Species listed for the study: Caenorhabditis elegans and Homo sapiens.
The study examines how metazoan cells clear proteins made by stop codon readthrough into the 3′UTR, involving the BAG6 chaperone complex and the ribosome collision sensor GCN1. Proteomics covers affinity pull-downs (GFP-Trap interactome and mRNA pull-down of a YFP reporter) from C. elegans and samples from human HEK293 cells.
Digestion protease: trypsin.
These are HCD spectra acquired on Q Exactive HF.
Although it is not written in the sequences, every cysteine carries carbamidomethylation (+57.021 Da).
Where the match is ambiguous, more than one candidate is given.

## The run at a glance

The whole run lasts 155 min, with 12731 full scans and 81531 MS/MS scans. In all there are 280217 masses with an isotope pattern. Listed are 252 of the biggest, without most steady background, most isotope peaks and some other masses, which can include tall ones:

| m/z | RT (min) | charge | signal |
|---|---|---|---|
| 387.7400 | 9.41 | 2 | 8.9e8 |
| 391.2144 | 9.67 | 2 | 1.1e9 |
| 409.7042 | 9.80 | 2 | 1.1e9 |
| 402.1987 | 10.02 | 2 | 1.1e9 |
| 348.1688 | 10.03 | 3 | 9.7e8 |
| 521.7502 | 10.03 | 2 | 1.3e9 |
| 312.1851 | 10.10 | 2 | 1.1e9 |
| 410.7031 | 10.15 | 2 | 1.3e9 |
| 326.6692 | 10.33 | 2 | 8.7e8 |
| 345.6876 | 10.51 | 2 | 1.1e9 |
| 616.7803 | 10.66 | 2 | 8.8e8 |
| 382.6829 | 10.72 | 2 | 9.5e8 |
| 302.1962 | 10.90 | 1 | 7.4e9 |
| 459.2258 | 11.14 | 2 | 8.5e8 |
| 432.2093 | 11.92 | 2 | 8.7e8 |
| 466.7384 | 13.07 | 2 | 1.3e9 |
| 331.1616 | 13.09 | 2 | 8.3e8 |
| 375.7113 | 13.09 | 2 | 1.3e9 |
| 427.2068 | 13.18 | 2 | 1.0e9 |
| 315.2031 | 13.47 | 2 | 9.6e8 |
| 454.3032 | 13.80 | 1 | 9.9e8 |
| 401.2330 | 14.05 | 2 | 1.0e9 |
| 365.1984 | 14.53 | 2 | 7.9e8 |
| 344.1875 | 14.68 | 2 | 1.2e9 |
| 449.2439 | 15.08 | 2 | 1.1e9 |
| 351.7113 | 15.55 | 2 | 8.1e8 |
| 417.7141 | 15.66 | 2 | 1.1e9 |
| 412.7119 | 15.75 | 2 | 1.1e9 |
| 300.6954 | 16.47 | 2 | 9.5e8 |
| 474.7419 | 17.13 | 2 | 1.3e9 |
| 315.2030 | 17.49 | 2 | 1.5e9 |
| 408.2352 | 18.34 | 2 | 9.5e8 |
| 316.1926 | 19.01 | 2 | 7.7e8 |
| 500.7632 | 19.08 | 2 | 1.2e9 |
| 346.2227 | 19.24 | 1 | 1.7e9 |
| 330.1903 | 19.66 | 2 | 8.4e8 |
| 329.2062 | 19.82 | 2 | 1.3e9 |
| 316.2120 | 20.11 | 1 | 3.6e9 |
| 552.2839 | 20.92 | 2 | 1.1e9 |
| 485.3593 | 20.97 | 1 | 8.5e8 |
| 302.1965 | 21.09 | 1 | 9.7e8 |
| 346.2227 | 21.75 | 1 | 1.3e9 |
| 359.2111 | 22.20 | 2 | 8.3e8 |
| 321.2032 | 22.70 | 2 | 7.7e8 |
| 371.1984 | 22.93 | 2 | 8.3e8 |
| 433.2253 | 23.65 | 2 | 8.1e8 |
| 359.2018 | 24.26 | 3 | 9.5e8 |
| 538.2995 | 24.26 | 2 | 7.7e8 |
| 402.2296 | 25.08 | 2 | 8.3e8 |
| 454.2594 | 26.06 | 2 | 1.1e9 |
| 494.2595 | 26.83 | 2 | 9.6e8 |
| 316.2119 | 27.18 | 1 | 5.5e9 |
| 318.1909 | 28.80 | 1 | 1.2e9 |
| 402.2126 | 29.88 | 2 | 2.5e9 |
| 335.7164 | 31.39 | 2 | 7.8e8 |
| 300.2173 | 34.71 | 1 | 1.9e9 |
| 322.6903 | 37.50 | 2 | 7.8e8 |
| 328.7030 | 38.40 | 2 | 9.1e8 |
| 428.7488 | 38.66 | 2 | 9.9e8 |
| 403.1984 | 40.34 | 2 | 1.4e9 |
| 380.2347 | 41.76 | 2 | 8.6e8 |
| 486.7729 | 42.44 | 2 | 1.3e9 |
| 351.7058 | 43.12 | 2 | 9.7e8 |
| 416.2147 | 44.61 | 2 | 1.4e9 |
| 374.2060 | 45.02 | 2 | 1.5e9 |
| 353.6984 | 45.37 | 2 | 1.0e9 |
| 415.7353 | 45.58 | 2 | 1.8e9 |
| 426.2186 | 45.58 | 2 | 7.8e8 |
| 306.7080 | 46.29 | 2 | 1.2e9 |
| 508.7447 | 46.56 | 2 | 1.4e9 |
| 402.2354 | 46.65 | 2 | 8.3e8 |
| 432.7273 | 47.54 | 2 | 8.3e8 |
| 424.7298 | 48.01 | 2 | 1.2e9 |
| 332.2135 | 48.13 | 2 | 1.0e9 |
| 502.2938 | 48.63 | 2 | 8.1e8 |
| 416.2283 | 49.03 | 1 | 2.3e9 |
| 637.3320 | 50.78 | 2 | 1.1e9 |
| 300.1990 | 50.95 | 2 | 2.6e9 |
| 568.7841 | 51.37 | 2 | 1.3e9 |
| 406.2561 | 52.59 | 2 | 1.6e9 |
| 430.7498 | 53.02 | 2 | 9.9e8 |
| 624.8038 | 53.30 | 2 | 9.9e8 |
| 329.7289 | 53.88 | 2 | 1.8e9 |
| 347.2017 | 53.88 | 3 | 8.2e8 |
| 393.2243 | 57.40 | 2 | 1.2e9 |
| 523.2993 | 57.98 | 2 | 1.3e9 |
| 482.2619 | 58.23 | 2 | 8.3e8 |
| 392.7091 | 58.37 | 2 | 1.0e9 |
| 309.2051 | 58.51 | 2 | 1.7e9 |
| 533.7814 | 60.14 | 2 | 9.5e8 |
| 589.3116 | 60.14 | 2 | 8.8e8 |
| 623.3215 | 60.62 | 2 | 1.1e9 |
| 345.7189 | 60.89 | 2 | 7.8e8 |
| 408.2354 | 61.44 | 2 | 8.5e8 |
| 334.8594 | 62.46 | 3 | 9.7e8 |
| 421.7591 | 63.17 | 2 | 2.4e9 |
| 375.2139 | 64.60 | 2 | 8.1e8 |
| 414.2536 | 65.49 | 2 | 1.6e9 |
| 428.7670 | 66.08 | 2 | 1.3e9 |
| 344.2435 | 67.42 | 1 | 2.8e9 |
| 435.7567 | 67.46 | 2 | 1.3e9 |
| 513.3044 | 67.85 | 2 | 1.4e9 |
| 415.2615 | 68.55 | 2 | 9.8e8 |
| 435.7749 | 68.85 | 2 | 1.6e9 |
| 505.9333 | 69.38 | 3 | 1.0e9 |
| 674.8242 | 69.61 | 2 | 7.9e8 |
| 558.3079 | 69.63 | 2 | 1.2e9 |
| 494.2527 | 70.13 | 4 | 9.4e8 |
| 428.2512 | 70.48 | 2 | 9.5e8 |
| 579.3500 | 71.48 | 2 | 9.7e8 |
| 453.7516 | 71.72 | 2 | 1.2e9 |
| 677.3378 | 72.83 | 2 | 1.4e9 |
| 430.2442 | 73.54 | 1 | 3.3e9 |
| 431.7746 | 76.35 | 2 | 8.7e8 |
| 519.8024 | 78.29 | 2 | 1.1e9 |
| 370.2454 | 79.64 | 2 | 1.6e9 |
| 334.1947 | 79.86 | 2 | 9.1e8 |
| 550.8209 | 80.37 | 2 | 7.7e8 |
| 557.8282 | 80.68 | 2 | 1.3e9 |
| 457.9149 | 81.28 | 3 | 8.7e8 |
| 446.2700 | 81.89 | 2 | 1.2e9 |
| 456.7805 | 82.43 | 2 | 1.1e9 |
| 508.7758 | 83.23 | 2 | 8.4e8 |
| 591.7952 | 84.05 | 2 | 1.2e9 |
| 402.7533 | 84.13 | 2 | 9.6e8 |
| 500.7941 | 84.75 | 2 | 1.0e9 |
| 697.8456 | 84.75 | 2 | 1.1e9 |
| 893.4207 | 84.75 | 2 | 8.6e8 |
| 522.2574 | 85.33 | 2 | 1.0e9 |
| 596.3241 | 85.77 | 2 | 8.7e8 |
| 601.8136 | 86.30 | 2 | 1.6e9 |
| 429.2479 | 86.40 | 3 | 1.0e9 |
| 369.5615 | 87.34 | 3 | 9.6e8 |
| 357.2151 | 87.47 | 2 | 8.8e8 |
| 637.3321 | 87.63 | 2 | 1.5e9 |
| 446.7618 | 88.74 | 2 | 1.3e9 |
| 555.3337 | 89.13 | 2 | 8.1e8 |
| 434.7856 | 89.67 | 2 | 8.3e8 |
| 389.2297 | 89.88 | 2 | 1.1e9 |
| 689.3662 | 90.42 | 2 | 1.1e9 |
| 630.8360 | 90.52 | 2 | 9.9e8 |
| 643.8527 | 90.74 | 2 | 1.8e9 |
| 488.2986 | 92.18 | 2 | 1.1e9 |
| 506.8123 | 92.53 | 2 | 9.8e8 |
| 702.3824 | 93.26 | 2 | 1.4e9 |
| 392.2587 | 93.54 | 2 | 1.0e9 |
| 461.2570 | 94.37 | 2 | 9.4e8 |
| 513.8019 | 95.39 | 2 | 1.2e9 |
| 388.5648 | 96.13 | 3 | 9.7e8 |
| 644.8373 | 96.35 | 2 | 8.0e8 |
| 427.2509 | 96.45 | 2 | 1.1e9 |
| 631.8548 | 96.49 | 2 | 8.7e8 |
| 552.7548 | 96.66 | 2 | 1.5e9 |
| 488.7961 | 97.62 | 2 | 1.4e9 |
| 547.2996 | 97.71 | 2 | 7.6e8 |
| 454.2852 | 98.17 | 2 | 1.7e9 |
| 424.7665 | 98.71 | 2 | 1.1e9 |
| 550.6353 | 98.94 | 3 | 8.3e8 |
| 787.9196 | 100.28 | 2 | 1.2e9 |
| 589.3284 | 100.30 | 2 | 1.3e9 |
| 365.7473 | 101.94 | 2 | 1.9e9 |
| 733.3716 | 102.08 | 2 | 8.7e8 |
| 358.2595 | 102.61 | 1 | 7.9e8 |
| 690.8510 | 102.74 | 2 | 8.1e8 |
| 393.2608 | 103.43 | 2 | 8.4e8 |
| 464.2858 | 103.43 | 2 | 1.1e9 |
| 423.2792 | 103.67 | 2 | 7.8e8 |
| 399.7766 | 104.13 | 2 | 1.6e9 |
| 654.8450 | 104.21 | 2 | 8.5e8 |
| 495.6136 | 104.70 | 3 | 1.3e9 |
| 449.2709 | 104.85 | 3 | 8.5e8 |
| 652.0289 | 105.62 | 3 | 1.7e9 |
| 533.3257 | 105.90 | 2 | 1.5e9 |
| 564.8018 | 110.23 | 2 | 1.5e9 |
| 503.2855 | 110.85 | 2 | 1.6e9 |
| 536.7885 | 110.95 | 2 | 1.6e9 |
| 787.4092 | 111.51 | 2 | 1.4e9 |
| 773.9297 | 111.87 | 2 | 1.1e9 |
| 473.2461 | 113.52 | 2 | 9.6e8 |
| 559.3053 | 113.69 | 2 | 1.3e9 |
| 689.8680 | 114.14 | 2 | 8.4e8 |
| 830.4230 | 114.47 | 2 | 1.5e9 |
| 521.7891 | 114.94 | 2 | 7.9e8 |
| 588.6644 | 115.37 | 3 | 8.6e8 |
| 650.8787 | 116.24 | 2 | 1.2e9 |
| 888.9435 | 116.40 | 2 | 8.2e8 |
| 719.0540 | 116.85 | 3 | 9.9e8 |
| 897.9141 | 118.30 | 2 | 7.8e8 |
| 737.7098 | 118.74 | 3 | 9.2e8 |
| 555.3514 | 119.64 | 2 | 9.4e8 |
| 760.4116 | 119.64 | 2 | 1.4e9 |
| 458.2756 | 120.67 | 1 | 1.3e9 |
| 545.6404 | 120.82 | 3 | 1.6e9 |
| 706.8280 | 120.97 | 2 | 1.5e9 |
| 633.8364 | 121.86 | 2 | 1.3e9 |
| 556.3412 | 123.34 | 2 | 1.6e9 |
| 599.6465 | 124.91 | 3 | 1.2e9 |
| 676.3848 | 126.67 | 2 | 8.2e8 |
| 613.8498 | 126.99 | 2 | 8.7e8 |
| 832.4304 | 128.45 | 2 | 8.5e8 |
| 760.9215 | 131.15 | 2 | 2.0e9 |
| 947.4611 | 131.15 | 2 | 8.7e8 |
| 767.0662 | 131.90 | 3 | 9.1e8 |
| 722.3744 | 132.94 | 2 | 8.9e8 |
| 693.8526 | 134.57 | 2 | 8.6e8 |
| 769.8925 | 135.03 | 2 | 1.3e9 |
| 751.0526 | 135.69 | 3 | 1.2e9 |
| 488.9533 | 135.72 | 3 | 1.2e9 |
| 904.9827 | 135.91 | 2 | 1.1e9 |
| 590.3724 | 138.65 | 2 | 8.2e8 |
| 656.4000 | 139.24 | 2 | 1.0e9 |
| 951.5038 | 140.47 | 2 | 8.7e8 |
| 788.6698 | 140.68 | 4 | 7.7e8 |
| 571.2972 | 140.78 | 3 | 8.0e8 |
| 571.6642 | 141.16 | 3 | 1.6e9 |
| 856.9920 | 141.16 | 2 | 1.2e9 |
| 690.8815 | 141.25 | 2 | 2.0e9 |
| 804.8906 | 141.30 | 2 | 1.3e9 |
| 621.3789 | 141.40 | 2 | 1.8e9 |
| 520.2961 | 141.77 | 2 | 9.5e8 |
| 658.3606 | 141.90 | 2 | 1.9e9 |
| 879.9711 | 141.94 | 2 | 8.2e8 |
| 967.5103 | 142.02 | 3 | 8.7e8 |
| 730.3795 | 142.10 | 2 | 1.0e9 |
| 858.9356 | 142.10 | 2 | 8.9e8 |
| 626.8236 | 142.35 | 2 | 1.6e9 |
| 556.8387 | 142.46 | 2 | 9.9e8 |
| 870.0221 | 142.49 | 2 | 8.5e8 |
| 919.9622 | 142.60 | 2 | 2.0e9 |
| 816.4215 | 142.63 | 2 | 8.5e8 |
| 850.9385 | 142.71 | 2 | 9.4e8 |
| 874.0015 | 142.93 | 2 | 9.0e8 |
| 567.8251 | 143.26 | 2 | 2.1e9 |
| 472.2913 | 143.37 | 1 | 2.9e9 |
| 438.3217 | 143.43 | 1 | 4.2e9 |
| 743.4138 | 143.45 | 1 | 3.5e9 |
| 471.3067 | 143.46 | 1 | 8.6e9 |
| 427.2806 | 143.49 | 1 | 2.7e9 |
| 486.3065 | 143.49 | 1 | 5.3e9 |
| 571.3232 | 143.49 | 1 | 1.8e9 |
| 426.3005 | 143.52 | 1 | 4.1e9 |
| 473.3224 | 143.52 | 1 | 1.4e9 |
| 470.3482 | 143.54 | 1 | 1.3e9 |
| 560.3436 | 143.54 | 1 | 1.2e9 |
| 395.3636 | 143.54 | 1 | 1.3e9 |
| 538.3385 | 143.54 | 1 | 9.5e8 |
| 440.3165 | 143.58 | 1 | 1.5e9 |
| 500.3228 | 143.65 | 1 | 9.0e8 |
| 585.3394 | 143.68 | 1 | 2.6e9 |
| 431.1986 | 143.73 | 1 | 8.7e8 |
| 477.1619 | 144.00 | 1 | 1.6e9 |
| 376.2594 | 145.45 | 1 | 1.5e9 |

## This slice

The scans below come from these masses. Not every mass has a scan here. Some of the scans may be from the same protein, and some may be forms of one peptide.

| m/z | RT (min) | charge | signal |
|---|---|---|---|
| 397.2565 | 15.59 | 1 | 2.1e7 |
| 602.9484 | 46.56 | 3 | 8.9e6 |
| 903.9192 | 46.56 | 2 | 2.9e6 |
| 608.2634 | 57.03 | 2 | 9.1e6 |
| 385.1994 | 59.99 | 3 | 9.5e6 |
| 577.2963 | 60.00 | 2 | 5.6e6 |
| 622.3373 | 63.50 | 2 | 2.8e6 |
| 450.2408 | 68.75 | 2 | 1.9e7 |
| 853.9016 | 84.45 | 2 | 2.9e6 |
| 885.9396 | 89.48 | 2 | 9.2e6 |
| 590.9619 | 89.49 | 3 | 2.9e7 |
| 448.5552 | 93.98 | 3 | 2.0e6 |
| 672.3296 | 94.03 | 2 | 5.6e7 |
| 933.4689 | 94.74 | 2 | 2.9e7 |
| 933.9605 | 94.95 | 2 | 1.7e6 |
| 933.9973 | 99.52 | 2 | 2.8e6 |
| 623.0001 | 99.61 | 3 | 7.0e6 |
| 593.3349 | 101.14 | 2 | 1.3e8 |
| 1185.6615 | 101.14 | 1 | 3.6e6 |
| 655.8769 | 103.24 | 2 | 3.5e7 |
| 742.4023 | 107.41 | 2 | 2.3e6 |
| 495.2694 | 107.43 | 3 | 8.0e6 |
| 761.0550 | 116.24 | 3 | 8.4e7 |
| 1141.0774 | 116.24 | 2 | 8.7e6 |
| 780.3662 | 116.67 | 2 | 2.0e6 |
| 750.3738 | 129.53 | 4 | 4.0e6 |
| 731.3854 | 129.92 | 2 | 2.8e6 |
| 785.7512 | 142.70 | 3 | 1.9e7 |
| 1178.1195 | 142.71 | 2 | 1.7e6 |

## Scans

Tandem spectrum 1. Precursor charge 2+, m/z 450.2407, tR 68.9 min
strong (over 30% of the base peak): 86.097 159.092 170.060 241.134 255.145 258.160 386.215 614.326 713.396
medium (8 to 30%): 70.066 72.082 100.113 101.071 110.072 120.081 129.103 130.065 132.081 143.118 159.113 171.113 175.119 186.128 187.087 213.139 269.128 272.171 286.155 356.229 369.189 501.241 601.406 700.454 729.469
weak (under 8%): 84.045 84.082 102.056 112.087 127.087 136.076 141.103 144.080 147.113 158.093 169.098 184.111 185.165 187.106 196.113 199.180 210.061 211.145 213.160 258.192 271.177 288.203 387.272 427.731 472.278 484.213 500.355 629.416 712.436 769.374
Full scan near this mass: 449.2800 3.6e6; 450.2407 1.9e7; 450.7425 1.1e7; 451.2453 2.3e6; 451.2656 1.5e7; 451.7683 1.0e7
Peptide: WVIDNPR
Confidence: high, 99%
Source protein: Staphylococcal nuclease domain-containing protein 1 (tsn-1, Q19328)
Marked peaks:
- 70.066: immonium P
- 72.082: immonium V
- 86.097: immonium L/I
- 112.087: immonium R-NH3
- 158.093: y1-NH3+
- 159.092: immonium W
- 175.119: y1+
- 185.165: int(VI-CO)
- 213.160: int(VI)
- 255.145: y2-NH3+
- 258.160: a2+
- 272.171: y2+
- 286.155: b2+
- 369.189: y3-NH3+
- 386.215: y3+
- 484.213: y4-NH3+
- 501.241: y4+
- 614.326: y5+
- 713.396: y6+

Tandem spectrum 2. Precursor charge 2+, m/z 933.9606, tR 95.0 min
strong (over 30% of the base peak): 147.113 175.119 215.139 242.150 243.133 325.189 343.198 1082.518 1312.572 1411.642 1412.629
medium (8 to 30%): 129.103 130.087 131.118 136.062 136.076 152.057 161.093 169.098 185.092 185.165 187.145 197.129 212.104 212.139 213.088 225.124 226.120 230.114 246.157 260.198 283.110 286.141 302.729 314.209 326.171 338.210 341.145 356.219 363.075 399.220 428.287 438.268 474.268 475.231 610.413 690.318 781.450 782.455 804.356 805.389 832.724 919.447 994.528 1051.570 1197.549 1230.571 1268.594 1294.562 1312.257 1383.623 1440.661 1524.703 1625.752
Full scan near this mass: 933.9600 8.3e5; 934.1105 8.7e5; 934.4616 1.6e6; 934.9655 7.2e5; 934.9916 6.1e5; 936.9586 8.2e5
Peptide: LQTLVN[+0.9840]DYNTTEEVAR
Confidence: high, 99%
Source protein: Staphylococcal nuclease domain-containing protein 1 (tsn-1, Q19328)
Marked peaks:
- 136.076: immonium Y
- 175.119: y1+
- 187.145: int(TL-CO)
- 197.129: int(TL-H2O)
- 212.104: int(QT-H2O)
- 215.139: int(TL)
- 225.124: b2-NH3+
- 230.114: int(QT)
- 242.150: b2+
- 246.157: y2+
- 314.209: int(TLV)
- 325.189: b3-H2O+
- 326.171: b3-NH3+
- 343.198: b3+
- 438.268: b4-H2O+
- 474.268: y4+
- 919.447: y8+
- 1082.518: y9+
- 1197.549: y10+
- 1294.562: y11-H2O+
- 1312.572: y11+
- 1411.642: y12+
- 1524.703: y13+
- 1625.752: y14+

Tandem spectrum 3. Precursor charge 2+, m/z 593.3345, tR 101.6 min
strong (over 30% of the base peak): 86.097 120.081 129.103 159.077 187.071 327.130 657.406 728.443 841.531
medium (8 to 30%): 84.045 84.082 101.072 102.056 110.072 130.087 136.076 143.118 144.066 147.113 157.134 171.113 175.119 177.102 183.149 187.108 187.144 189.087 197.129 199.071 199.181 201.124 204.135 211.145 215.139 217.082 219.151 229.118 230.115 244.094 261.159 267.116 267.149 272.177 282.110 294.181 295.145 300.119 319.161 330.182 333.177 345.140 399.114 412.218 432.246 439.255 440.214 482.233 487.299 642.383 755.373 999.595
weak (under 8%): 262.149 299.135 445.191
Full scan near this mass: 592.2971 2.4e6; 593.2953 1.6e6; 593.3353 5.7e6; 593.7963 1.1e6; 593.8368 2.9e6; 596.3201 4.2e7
Peptide: DAGTIAGLNVVR
Confidence: high, 99%
Source protein: Heat shock 70 kDa protein C (hsp-3, P27420)
Marked peaks:
- 86.097: immonium L/I
- 159.077: a2+
- 175.119: y1+
- 187.071: b2+
- 230.115: int(AGT)
- 244.094: b3+
- 327.130: b4-H2O+
- 345.140: b4+
- 440.214: b5-H2O+
- 487.299: y4+
- 657.406: y6+
- 728.443: y7+
- 841.531: y8+
- 999.595: y10+

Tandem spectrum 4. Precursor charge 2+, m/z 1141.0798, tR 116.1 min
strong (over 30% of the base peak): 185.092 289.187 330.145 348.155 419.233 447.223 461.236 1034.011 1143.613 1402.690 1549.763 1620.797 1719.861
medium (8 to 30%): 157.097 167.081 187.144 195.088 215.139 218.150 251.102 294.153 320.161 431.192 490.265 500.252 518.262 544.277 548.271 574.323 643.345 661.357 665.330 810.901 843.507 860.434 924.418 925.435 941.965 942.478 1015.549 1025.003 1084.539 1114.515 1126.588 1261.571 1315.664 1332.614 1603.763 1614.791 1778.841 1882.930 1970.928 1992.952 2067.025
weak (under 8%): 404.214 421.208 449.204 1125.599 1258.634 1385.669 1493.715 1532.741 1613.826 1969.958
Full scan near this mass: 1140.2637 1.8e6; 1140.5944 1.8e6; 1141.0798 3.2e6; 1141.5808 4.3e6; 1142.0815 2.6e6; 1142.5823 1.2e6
Peptide: ITPSYVAFSGDQGDRLIGDAAK
Confidence: high, 99%
Source protein: Heat shock 70 kDa protein C (hsp-3, P27420)
Marked peaks:
- 157.097: int(PS-CO)
- 167.081: int(PS-H2O)
- 185.092: int(PS)
- 187.144: a2+
- 215.139: b2+
- 218.150: y2+
- 251.102: int(SY)
- 289.187: y3+
- 330.145: int(PSY-H2O)
- 348.155: int(PSY)
- 404.214: y4+
- 421.208: int(SYVA)
- 447.223: int(PSYV)
- 449.204: int(TPSY)
- 461.236: y5+
- 518.262: int(PSYVA)
- 544.277: b5-H2O+
- 574.323: y6+
- 643.345: b6-H2O+
- 661.357: b6+
- 665.330: int(PSYVAF)
- 810.901: y16++
- 843.507: y8+
- 860.434: y17++
- 941.965: y18++
- 1015.549: y10+
- 1025.003: y20-H2O++
- 1034.011: y20++
- 1084.539: y21++
- 1125.599: y11-H2O+
- 1126.588: y11-NH3+
- 1143.613: y11+
- 1258.634: y12+
- 1315.664: y13+
- 1385.669: y14-NH3+
- 1402.690: y14+
- 1532.741: y15-NH3+
- 1549.763: y15+
- 1603.763: y16-NH3+
- 1620.797: y16+
- 1719.861: y17+
- 1882.930: y18+
- 1969.958: y19+
- 1992.952: b19+
- 2067.025: y20+

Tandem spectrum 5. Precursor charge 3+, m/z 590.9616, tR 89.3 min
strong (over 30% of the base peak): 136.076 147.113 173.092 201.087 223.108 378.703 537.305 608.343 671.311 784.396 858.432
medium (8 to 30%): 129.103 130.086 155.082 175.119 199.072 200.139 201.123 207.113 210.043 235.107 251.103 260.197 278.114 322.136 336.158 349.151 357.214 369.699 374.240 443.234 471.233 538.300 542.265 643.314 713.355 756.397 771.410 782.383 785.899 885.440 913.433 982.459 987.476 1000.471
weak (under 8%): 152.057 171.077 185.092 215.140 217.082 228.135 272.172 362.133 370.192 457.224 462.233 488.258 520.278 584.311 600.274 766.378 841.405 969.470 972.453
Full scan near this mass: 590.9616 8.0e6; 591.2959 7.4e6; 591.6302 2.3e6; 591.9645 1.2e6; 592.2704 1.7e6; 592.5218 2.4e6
Peptide: AEARNELESYAYNLK
Confidence: high, 99%
Source protein: Heat shock 70 kDa protein C (hsp-3, P27420)
Marked peaks:
- 129.103: y1-H2O+
- 130.086: y1-NH3+
- 136.076: immonium Y
- 147.113: y1+
- 173.092: a2+
- 199.072: int(ES-H2O)
- 200.139: int(NL-CO)
- 201.087: b2+
- 207.113: int(YA-CO)
- 217.082: int(ES)
- 223.108: int(SY-CO)
- 228.135: int(NL)
- 235.107: int(YA)
- 251.103: int(SY)
- 260.197: y2+
- 278.114: int(YN)
- 336.158: b6++
- 349.151: int(AYN)
- 357.214: y3-NH3+
- 374.240: y3+
- 457.224: b8++
- 462.233: int(AYNL)
- 471.233: int(EARN)
- 520.278: y4-NH3+
- 537.305: y4+
- 542.265: b5+
- 608.343: y5+
- 643.314: a6+
- 671.311: b6+
- 756.397: a7+
- 766.378: b7-H2O+
- 771.410: y6+
- 784.396: b7+
- 785.899: y13++
- 841.405: y7-NH3+
- 858.432: y7+
- 885.440: a8+
- 913.433: b8+
- 969.470: y8-H2O+
- 982.459: b9-H2O+
- 987.476: y8+
- 1000.471: b9+

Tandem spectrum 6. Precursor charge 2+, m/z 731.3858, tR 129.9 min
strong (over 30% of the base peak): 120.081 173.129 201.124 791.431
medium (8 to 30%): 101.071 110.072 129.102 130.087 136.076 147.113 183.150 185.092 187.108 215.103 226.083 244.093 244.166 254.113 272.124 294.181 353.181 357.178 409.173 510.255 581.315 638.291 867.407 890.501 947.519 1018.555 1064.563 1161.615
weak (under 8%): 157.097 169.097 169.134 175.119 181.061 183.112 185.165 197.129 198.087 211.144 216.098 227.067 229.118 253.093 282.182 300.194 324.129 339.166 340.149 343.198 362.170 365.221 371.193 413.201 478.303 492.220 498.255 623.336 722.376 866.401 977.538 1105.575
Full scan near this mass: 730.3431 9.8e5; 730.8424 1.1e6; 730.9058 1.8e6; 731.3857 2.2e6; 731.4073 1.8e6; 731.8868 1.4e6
Peptide: QDLSAGPSLDLAFK
Confidence: high, 99%
Source protein: NECAP PHear domain-containing protein (ncap-1, Q9N489)
Marked peaks:
- 101.071: a1+
- 120.081: immonium F
- 129.102: y1-H2O+
- 130.087: y1-NH3+
- 147.113: y1+
- 216.098: a2+
- 226.083: b2-H2O+
- 227.067: b2-NH3+
- 244.093: b2+
- 294.181: y2+
- 339.166: b3-H2O+
- 340.149: b3-NH3+
- 357.178: b3+
- 365.221: y3+
- 413.201: int(PSLD)
- 478.303: y4+
- 722.376: p-H2O++
- 890.501: y8+
- 947.519: y9+
- 1018.555: y10+
- 1105.575: y11+
Probable co-eluting peptide: TVVPSSVPALSEFK [z=2] - b2+ 201.124, b3+ 300.194, y4+ 510.255, y5+ 623.336, y7+ 791.431, y10+ 1064.563, y11+ 1161.615

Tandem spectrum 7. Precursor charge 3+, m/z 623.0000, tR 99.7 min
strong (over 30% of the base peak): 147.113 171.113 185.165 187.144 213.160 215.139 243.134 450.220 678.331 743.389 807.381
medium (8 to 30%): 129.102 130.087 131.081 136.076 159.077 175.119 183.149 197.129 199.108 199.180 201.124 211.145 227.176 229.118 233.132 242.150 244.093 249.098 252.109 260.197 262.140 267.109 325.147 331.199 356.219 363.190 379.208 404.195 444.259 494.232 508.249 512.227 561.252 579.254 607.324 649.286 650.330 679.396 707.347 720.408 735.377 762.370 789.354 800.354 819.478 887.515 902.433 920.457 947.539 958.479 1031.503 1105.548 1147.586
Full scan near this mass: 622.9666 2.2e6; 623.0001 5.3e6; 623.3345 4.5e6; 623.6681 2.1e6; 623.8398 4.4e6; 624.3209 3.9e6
Peptide: LVLQHEVQLEVESTDK
Confidence: high, 99%
Source protein: Staphylococcal nuclease domain-containing protein 1 (tsn-1, Q19328)
Marked peaks:
- 129.102: y1-H2O+
- 130.087: y1-NH3+
- 147.113: y1+
- 185.165: a2+
- 213.160: b2+
- 262.140: y2+
- 363.190: y3+
- 379.208: int(LQH)
- 404.195: y7++
- 450.220: y4+
- 508.249: int(LQHE)
- 561.252: y5-H2O+
- 579.254: y5+
- 678.331: y6+
- 707.347: y12++
- 720.408: b6+
- 762.370: y13-H2O++
- 789.354: y7-H2O+
- 807.381: y7+
- 819.478: b7+
- 902.433: y8-H2O+
- 920.457: y8+
- 947.539: b8+
- 1031.503: y9-NH3+
- 1147.586: y10+
Probable co-eluting peptide: HNPYHLFEDETPIVR [z=3] - y1+ 175.119, b2+ 252.109, b4+ 512.227, b5+ 649.286, y8+ 958.479, y9+ 1105.548

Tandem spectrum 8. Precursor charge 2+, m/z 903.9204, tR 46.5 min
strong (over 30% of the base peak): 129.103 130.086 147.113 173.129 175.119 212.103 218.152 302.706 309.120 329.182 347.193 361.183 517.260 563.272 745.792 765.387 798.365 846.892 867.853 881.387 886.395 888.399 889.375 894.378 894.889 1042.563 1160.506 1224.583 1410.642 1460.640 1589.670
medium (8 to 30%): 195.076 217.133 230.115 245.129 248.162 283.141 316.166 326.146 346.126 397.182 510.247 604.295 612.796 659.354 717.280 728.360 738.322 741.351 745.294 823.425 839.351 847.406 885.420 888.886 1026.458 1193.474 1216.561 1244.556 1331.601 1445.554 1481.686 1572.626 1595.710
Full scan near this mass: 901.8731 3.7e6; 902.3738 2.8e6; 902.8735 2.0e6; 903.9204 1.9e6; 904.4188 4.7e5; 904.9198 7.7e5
Peptide: NPNAADSRAEAFSEEAK
Confidence: high, 99%
Source protein: Staphylococcal nuclease domain-containing protein 1 (tsn-1, Q19328)
Marked peaks:
- 129.103: y1-H2O+
- 130.086: y1-NH3+
- 147.113: y1+
- 195.076: b2-NH3+
- 212.103: b2+
- 218.152: y2+
- 283.141: int(PNA)
- 309.120: b3-NH3+
- 326.146: b3+
- 329.182: y3-H2O+
- 346.126: int(SEE)
- 347.193: y3+
- 397.182: b4+
- 563.272: y5+
- 612.796: y11++
- 741.351: y14++
- 798.365: y15++
- 846.892: y16++
- 1026.458: b10+
- 1216.561: a12+
- 1224.583: y11+
- 1244.556: b12+
- 1331.601: b13+
- 1410.642: y13+
- 1460.640: b14+
- 1481.686: y14+
- 1589.670: b15+
- 1595.710: y15+

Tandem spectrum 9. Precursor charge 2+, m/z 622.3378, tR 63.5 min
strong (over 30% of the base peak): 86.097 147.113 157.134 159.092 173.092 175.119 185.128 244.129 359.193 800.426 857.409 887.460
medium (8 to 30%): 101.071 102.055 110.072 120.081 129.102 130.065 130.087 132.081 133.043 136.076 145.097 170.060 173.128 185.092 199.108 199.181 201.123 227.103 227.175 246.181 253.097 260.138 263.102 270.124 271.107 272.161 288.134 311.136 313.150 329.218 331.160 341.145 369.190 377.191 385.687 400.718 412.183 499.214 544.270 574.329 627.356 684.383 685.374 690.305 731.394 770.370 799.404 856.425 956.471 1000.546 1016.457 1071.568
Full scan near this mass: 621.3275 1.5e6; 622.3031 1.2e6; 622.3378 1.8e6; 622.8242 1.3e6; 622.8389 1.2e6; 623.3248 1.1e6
Peptide: TAAISPESAAAVR
Confidence: high, 99%
Source protein: BPTI/Kunitz inhibitor domain-containing protein (CELE_T01D1.3, P91415)
Marked peaks:
- 86.097: immonium L/I
- 102.055: immonium E
- 145.097: a2+
- 173.092: b2+
- 175.119: y1+
- 244.129: b3+
- 272.161: int(AIS)
- 400.718: y8++
- 574.329: y6+
- 800.426: y8+
- 887.460: y9+
- 1000.546: y10+

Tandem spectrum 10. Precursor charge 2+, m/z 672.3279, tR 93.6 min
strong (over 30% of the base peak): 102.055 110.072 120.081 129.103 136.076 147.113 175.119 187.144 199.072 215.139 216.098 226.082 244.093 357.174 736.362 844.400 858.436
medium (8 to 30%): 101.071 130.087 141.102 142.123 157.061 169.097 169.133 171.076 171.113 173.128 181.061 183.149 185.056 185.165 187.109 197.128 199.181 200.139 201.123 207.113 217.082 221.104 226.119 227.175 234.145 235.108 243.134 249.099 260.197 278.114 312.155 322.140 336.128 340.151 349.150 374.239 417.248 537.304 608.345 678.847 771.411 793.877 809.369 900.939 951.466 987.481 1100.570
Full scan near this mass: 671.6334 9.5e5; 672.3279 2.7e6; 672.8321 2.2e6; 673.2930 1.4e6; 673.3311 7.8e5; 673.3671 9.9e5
Compared with scan 5, this peptide measures about 427.22 Da lighter. Shared peaks include scan 5's y1+, y2+, y3+, y4+, y5+, y6+, y7+ and y8+. Shifted by that mass: that scan's b6+ to 244.093 (b2+ here), b7+ to 357.174 (b3+ here).
Peptide: NELESYAYNLK
Confidence: high, 99%
Source protein: Heat shock 70 kDa protein C (hsp-3, P27420)
Marked peaks:
- 102.055: immonium E
- 129.103: y1-H2O+
- 130.087: y1-NH3+
- 136.076: immonium Y
- 147.113: y1+
- 216.098: a2+
- 226.082: b2-H2O+
- 244.093: b2+
- 260.197: y2+
- 322.140: int(SYA)
- 340.151: b3-NH3+
- 349.150: int(AYN)
- 357.174: b3+
- 374.239: y3+
- 537.304: y4+
- 608.345: y5+
- 771.411: y6+
- 858.436: y7+
- 987.481: y8+
- 1100.570: y9+

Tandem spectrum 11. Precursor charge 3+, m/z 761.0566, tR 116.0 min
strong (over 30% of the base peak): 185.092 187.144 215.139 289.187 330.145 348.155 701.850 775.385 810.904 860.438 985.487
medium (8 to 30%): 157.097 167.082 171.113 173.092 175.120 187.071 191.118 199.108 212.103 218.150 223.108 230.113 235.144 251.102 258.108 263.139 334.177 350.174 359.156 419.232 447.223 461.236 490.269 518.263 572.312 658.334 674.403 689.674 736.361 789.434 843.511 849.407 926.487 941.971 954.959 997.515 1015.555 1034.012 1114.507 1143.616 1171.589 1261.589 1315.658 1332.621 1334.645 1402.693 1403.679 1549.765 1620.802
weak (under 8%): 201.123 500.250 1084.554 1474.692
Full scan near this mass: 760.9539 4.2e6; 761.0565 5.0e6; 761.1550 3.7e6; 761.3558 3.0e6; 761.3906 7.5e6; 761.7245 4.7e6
Same neutral mass as scan 4, in a different charge state and at about the same time. Shared peaks include scan 4's y13+, y14+, y15+, y16+, y16++, y17++, y18++ and y20++.
Peptide: ITPSYVAFSGDQGDRLIGDAAK
Confidence: high, 99%
Source protein: Heat shock 70 kDa protein C (hsp-3, P27420)
Marked peaks:
- 157.097: int(PS-CO)
- 167.082: int(PS-H2O)
- 171.113: int(VA)
- 185.092: int(PS)
- 187.071: int(DA)
- 187.144: a2+
- 199.108: int(TP)
- 201.123: y2-NH3+
- 215.139: b2+
- 218.150: y2+
- 223.108: int(SY-CO)
- 235.144: int(YV-CO)
- 251.102: int(SY)
- 258.108: int(DAA)
- 263.139: int(YV)
- 289.187: y3+
- 330.145: int(PSY-H2O)
- 334.177: int(YVA)
- 348.155: int(PSY)
- 350.174: int(SYV)
- 447.223: int(PSYV)
- 461.236: y5+
- 518.263: int(PSYVA)
- 572.312: y11++
- 658.334: y13++
- 689.674: y20+++
- 701.850: y14++
- 775.385: y15++
- 810.904: y16++
- 843.511: y8+
- 860.438: y17++
- 941.971: y18++
- 985.487: y19++
- 1015.555: y10+
- 1034.012: y20++
- 1143.616: y11+
- 1315.658: y13+
- 1402.693: y14+
- 1549.765: y15+
- 1620.802: y16+

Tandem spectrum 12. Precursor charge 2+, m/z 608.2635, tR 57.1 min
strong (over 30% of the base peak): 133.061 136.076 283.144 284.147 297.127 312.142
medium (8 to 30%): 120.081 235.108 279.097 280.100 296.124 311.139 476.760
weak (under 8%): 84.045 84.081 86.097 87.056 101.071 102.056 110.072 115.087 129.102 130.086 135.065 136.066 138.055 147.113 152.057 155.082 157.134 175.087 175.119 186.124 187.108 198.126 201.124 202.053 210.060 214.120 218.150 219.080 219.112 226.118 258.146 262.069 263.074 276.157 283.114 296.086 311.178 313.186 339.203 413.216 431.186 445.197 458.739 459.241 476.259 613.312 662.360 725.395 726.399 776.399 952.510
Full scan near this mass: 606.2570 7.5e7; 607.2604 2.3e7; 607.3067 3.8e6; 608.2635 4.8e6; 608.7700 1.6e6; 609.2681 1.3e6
Peptide: unassigned

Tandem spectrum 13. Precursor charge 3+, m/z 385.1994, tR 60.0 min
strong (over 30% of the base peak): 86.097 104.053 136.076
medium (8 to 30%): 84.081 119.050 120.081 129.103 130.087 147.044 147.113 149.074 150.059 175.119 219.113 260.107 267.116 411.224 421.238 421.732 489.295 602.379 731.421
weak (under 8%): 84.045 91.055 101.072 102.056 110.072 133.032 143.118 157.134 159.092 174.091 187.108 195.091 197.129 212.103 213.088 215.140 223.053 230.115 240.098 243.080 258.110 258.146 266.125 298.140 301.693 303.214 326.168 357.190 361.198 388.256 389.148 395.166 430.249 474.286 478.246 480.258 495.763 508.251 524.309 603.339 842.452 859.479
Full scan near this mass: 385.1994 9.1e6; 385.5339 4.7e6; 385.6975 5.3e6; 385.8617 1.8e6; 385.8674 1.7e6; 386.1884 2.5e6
Peptide: YMQEIWRK
Confidence: high, 99%
Source protein: Large ribosomal subunit protein eL15 (rpl-15, P91374)
Marked peaks:
- 84.045: immonium E-H2O
- 84.081: immonium K-NH3
- 86.097: immonium L/I
- 101.072: immonium Q
- 102.056: immonium E
- 104.053: immonium M
- 129.103: y1-H2O+
- 130.087: y1-NH3+
- 136.076: immonium Y
- 147.113: y1+
- 159.092: immonium W
- 230.115: int(QE-CO)
- 240.098: int(QE-H2O)
- 258.110: int(QE)
- 260.107: int(MQ)
- 267.116: a2+
- 301.693: y4++
- 303.214: y2+
- 389.148: int(MQE)
- 421.238: y6-H2O++
- 421.732: y6-NH3++
- 489.295: y3+
- 495.763: y7++
- 602.379: y4+
- 731.421: y5+
- 842.452: y6-NH3+
- 859.479: y6+

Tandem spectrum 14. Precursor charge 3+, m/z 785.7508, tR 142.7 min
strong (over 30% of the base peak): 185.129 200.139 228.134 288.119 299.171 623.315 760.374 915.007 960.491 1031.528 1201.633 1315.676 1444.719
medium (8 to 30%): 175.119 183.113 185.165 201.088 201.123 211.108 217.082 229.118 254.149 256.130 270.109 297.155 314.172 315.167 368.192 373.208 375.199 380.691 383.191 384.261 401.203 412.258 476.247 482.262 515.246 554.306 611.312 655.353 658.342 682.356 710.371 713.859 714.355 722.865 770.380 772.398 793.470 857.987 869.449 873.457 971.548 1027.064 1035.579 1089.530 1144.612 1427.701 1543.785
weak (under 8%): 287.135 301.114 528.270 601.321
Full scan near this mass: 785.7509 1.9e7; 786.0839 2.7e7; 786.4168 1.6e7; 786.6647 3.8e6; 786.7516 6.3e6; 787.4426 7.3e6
Peptide: AINLSEALVENGLASLHFTAER
Confidence: high, 99%
Source protein: Staphylococcal nuclease domain-containing protein 1 (tsn-1, Q19328)
Marked peaks:
- 175.119: y1+
- 183.113: int(LS-H2O)
- 185.129: b2+
- 200.139: int(IN-CO)
- 201.088: int(EA)
- 201.123: int(LS)
- 217.082: int(SE)
- 228.134: int(IN)
- 270.109: int(SEA-H2O)
- 287.135: y2-NH3+
- 288.119: int(SEA)
- 297.155: int(NLS-H2O)
- 299.171: b3+
- 301.114: int(ENG)
- 314.172: int(EAL)
- 315.167: int(NLS)
- 375.199: y3+
- 380.691: y6++
- 384.261: a4+
- 401.203: int(LSEA)
- 412.258: b4+
- 476.247: y4+
- 482.262: b5-NH3+
- 601.321: y11++
- 623.315: y5+
- 658.342: y12++
- 713.859: y13-H2O++
- 714.355: y13-NH3++
- 722.865: y13++
- 760.374: y6+
- 772.398: y14++
- 873.457: y7+
- 960.491: y8+
- 1031.528: y9+
- 1144.612: y10+
- 1201.633: y11+
- 1315.676: y12+
- 1427.701: y13-NH3+
- 1444.719: y13+
- 1543.785: y14+
Probable co-eluting peptide: EVVEAVTIVETPPM[+15.9949]VIAGVTGYVDTPQGPR [z=4] - b2+ 229.118, b5+ 528.270, y5+ 554.306, y6+ 655.353, y7+ 770.380, y8+ 869.449, y10+ 1089.530

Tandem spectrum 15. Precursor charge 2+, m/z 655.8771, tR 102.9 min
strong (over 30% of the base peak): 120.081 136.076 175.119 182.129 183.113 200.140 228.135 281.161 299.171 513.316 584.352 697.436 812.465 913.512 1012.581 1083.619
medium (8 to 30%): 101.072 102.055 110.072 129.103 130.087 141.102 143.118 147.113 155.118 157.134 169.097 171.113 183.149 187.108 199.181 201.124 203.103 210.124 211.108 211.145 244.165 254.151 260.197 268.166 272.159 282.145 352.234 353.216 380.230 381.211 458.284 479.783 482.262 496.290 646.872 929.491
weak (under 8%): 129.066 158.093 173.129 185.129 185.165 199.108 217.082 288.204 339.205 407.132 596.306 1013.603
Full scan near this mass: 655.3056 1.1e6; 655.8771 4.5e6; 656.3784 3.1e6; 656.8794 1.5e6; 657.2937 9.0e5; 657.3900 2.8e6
Peptide: QVAVTDIAPGALR
Confidence: high, 99%
Source protein: Staphylococcal nuclease domain-containing protein 1 (tsn-1, Q19328)
Marked peaks:
- 101.072: a1+
- 129.066: int(GA)
- 141.102: int(AP-CO)
- 143.118: int(VA-CO)
- 157.134: int(IA-CO)
- 158.093: y1-NH3+
- 169.097: int(AP)
- 171.113: int(VA)
- 173.129: int(VT-CO)
- 175.119: y1+
- 183.113: int(VT-H2O)
- 185.129: int(IA)
- 200.140: a2+
- 201.124: int(VT)
- 210.124: b2-H2O+
- 211.108: b2-NH3+
- 217.082: int(TD)
- 228.135: b2+
- 254.151: int(AVT-H2O)
- 272.159: int(AVT)
- 281.161: b3-H2O+
- 282.145: b3-NH3+
- 288.204: y2+
- 299.171: b3+
- 339.205: int(IAPG)
- 380.230: b4-H2O+
- 381.211: b4-NH3+
- 482.262: b5-NH3+
- 496.290: y5-NH3+
- 513.316: y5+
- 584.352: y6+
- 596.306: b6-H2O+
- 646.872: p-H2O++
- 697.436: y7+
- 812.465: y8+
- 913.512: y9+
- 1012.581: y10+
- 1083.619: y11+

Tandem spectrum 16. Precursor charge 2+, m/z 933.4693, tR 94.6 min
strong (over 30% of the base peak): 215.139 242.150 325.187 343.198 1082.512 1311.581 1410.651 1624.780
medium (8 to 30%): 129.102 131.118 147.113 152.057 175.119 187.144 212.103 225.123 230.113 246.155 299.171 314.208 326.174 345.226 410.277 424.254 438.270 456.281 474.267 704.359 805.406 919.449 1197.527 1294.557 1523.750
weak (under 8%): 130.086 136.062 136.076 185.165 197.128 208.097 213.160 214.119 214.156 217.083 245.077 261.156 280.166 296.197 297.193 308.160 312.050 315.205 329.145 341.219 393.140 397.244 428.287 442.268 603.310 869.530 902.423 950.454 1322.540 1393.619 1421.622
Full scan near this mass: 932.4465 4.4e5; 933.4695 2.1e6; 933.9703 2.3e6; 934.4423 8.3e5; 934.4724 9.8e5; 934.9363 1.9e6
Relative to scan 2, this peptide measures about 0.98 Da lighter. Recurring here: that scan's b2+, b3+, y1+, y2+, y4+, y8+ and y9+. Moved by the same mass: that scan's y11+ to 1311.581, y12+ to 1410.651, y14+ to 1624.780.
Peptide: LQTLVNDYNTTEEVAR
Confidence: high, 99%
Source protein: Staphylococcal nuclease domain-containing protein 1 (tsn-1, Q19328)
Marked peaks:
- 136.076: immonium Y
- 175.119: y1+
- 185.165: int(LV-CO)
- 187.144: int(TL-CO)
- 197.128: int(TL-H2O)
- 212.103: int(QT-H2O)
- 213.160: int(LV)
- 214.119: int(VN)
- 214.156: a2+
- 215.139: int(TL)
- 225.123: b2-NH3+
- 230.113: int(QT)
- 242.150: b2+
- 246.155: y2+
- 296.197: int(TLV-H2O)
- 314.208: int(TLV)
- 315.205: a3+
- 325.187: b3-H2O+
- 326.174: b3-NH3+
- 329.145: int(VND)
- 343.198: b3+
- 345.226: y3+
- 393.140: int(NDY)
- 428.287: a4+
- 438.270: b4-H2O+
- 442.268: int(QTLV)
- 456.281: b4+
- 474.267: y4+
- 603.310: y5+
- 704.359: y6+
- 805.406: y7+
- 902.423: y8-NH3+
- 919.449: y8+
- 1082.512: y9+
- 1294.557: y11-NH3+
- 1311.581: y11+
- 1393.619: y12-NH3+
- 1410.651: y12+
- 1624.780: y14+

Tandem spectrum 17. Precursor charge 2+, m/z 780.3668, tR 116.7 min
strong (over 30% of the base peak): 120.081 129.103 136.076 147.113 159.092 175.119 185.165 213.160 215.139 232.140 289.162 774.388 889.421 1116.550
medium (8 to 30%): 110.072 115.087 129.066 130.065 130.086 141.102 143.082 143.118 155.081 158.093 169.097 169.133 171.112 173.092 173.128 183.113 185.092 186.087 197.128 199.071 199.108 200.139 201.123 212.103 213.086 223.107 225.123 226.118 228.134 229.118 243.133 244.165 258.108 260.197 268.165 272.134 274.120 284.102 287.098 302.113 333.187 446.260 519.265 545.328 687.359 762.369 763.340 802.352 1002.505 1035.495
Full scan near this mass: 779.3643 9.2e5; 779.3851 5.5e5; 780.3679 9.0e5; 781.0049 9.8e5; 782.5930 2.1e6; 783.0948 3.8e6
Peptide: AADWNLDSPAWTGR
Confidence: high, 99%
Source protein: NECAP PHear domain-containing protein (ncap-1, Q9N489)
Marked peaks:
- 115.087: a2+
- 143.082: b2+
- 158.093: y1-NH3+
- 159.092: immonium W
- 175.119: y1+
- 232.140: y2+
- 258.108: b3+
- 333.187: y3+
- 519.265: y4+
- 687.359: y6+
- 774.388: y7+
- 889.421: y8+
- 1002.505: y9+
- 1116.550: y10+

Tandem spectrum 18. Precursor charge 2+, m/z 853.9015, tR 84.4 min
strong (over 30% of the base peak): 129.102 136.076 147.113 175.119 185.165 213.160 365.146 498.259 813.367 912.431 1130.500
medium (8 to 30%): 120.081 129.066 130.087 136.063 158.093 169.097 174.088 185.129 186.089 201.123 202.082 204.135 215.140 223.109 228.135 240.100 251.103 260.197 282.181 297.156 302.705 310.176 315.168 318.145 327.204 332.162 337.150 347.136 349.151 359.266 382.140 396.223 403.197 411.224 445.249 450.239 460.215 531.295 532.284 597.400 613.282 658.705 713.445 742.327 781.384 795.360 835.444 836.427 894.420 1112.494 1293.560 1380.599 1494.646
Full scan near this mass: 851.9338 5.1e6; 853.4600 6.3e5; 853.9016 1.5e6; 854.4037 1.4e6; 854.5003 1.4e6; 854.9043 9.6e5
Peptide: VLNSYW[+31.9898]VAEDSTYK
Confidence: fairly high, 90%
Source protein: Large ribosomal subunit protein eL15 (rpl-15, P91374)
Marked peaks:
- 129.102: y1-H2O+
- 130.087: y1-NH3+
- 136.076: immonium Y
- 147.113: y1+
- 174.088: int(NS-CO)
- 185.165: a2+
- 202.082: int(NS)
- 213.160: b2+
- 223.109: int(SY-CO)
- 228.135: int(LN)
- 251.103: int(SY)
- 297.156: int(LNS-H2O)
- 310.176: y2+
- 315.168: int(LNS)
- 318.145: int(W[+31.9898]V)
- 327.204: b3+
- 347.136: int(NSY-H2O)
- 365.146: int(NSY)
- 382.140: int(YW[+31.9898])
- 396.223: b4-H2O+
- 411.224: y3+
- 498.259: y4+
- 613.282: y5+
- 742.327: y6+
- 795.360: b6+
- 813.367: y7+
- 912.431: y8+
- 1112.494: y9-H2O+
- 1130.500: y9+
- 1293.560: y10+
- 1380.599: y11+
- 1494.646: y12+

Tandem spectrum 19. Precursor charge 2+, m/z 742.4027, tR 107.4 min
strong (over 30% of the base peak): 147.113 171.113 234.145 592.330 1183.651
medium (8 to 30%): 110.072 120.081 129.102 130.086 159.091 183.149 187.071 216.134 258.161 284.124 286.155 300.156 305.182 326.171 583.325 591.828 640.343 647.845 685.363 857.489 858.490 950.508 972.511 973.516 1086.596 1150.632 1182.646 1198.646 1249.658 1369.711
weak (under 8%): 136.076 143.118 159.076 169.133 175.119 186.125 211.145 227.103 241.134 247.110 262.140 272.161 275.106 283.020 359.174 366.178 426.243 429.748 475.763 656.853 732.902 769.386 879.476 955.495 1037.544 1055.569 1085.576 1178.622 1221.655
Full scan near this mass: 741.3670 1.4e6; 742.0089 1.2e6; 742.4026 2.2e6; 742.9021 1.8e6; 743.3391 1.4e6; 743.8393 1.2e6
Peptide: WVIDNPRELVDK
Confidence: fairly high, 90%
Source protein: Staphylococcal nuclease domain-containing protein 1 (tsn-1, Q19328)
Marked peaks:
- 129.102: y1-H2O+
- 130.086: y1-NH3+
- 147.113: y1+
- 159.091: immonium W
- 258.161: a2+
- 262.140: y2+
- 286.155: b2+
- 1198.646: y10+

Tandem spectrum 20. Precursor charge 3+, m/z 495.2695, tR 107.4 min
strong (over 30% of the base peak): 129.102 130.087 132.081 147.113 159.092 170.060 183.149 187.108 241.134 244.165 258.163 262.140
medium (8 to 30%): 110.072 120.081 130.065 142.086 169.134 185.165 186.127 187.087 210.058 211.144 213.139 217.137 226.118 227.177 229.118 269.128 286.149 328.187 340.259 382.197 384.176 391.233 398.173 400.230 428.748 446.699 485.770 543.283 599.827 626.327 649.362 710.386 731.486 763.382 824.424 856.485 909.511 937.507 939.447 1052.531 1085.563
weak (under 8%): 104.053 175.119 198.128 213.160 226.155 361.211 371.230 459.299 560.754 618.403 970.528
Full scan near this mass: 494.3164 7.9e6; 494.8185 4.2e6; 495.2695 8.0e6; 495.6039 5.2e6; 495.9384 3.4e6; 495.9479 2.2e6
The same neutral mass as scan 19, at another charge and at about the same time. Recurring here: scan 19's b2+, y1+ and y2+.
Peptide: WVIDNPRELVDK
Confidence: high, 99%
Source protein: Staphylococcal nuclease domain-containing protein 1 (tsn-1, Q19328)
Marked peaks:
- 129.102: y1-H2O+
- 130.087: y1-NH3+
- 147.113: y1+
- 159.092: immonium W
- 258.163: a2+
- 262.140: y2+
- 286.149: b2+
- 328.187: int(VID)
- 361.211: y3+
- 428.748: y7++
- 485.770: y8++
- 543.283: y9++
- 599.827: y10++
- 649.362: y11++
- 710.386: int(PRELVD)
- 856.485: y7+
- 970.528: y8+
- 1085.563: y9+

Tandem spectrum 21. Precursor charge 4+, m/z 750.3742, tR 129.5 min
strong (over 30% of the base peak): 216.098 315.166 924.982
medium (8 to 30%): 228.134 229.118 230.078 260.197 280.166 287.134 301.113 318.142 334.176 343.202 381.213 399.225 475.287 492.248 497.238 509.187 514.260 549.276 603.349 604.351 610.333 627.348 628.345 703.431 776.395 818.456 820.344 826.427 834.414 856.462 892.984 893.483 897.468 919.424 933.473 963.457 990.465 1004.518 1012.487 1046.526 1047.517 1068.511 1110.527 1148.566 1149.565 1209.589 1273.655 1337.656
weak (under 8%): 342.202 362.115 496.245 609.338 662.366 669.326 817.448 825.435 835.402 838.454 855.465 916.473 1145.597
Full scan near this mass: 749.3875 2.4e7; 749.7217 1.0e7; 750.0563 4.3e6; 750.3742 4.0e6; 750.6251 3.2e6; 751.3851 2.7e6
Peptide: SQVFSTAADNQPTVTIQVFEGERPM[+15.9949]TK via the M+1 peak
Confidence: medium, 75%
Alternative assignments: SQVFSTAADNQPTVTIQVFEGERP[+15.9949]MTK via the M+1 peak [very low, 10%]
The site of the modification is ambiguous.
Source protein: Heat shock 70 kDa protein C (hsp-3, P27420)
Marked peaks under the best match:
- 216.098: b2+
- 301.113: int(ADN)
- 315.166: b3+
- 334.176: int(VFS)
- 399.225: int(PTVT)
- 492.248: y4+
- 669.326: y11++
- 776.395: y13++
- 834.414: y7+
- 892.984: y16-CH4SO++
- 893.483: y16-CH4SO++ M+1
- 916.473: y16-NH3++
- 924.982: y16++
- 963.457: y8+
- 1046.526: y9-CH4SO+
- 1110.527: y9+
- 1145.597: y10-CH4SO+
- 1209.589: y10+
- 1273.655: y11-CH4SO+
- 1337.656: y11+

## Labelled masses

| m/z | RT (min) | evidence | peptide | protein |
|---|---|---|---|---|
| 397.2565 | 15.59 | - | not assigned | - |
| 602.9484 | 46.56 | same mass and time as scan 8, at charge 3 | NPNAADSRAEAFSEEAK | tsn-1 |
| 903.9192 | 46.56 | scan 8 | NPNAADSRAEAFSEEAK | tsn-1 |
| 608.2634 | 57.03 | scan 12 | not assigned | - |
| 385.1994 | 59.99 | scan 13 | YMQEIWRK | rpl-15 |
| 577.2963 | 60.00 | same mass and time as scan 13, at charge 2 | YMQEIWRK | rpl-15 |
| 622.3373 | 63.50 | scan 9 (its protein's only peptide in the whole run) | TAAISPESAAAVR | BPTI/Kunitz inhibitor domain-containing protein (P91415) (rests on one peptide) |
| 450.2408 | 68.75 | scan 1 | WVIDNPR | tsn-1 |
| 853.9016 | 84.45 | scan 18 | VLNSYW[+31.9898]VAEDSTYK | rpl-15 |
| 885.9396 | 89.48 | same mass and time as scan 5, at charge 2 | AEARNELESYAYNLK | hsp-3 |
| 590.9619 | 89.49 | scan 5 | AEARNELESYAYNLK | hsp-3 |
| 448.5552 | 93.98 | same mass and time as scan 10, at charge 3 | NELESYAYNLK | hsp-3 |
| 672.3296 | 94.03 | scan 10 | NELESYAYNLK | hsp-3 |
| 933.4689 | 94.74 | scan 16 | LQTLVNDYNTTEEVAR | tsn-1 |
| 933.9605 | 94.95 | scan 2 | LQTLVN[+0.9840]DYNTTEEVAR | tsn-1 |
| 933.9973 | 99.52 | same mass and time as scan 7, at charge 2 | LVLQHEVQLEVESTDK | tsn-1 |
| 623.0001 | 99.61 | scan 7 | LVLQHEVQLEVESTDK | tsn-1 |
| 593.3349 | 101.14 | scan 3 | DAGTIAGLNVVR | hsp-3 |
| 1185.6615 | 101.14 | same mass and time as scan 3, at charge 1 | DAGTIAGLNVVR | hsp-3 |
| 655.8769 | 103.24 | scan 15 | QVAVTDIAPGALR | tsn-1 |
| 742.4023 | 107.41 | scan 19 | WVIDNPRELVDK | tsn-1 |
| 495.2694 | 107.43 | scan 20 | WVIDNPRELVDK | tsn-1 |
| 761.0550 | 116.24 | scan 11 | ITPSYVAFSGDQGDRLIGDAAK | hsp-3 |
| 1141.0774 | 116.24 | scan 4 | ITPSYVAFSGDQGDRLIGDAAK | hsp-3 |
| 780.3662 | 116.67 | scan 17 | AADWNLDSPAWTGR | ncap-1 |
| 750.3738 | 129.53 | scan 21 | SQVFSTAADNQPTVTIQVFEGERPM[+15.9949]TK via the M+1 peak (site uncertain) | hsp-3 |
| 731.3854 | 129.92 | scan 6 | QDLSAGPSLDLAFK | ncap-1 |
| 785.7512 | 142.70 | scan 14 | AINLSEALVENGLASLHFTAER | tsn-1 |
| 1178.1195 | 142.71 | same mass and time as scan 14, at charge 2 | AINLSEALVENGLASLHFTAER | tsn-1 |

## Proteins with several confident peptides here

- Scans 1, 2, 7, 8, 14, 15, 16, 19 and 20: 7 peptides of Staphylococcal nuclease domain-containing protein 1 (tsn-1, Q19328). These scans cover residues 178-189, 233-249, 589-604, 623-644, 694-706 and 882-897 of its 914 residues.
- Scans 3, 4, 5, 10, 11 and 21: 5 peptides of Heat shock 70 kDa protein C (hsp-3, P27420). These scans cover residues 66-87, 191-202, 453-479 and 564-578 of its 661 residues.
- Scans 6 and 17: 2 peptides of NECAP PHear domain-containing protein (ncap-1, Q9N489). These scans cover residues 29-42 and 135-148 of its 236 residues.
- Scans 13 and 18: 2 peptides of Large ribosomal subunit protein eL15 (rpl-15, P91374). These scans cover residues 6-13 and 115-128 of its 204 residues.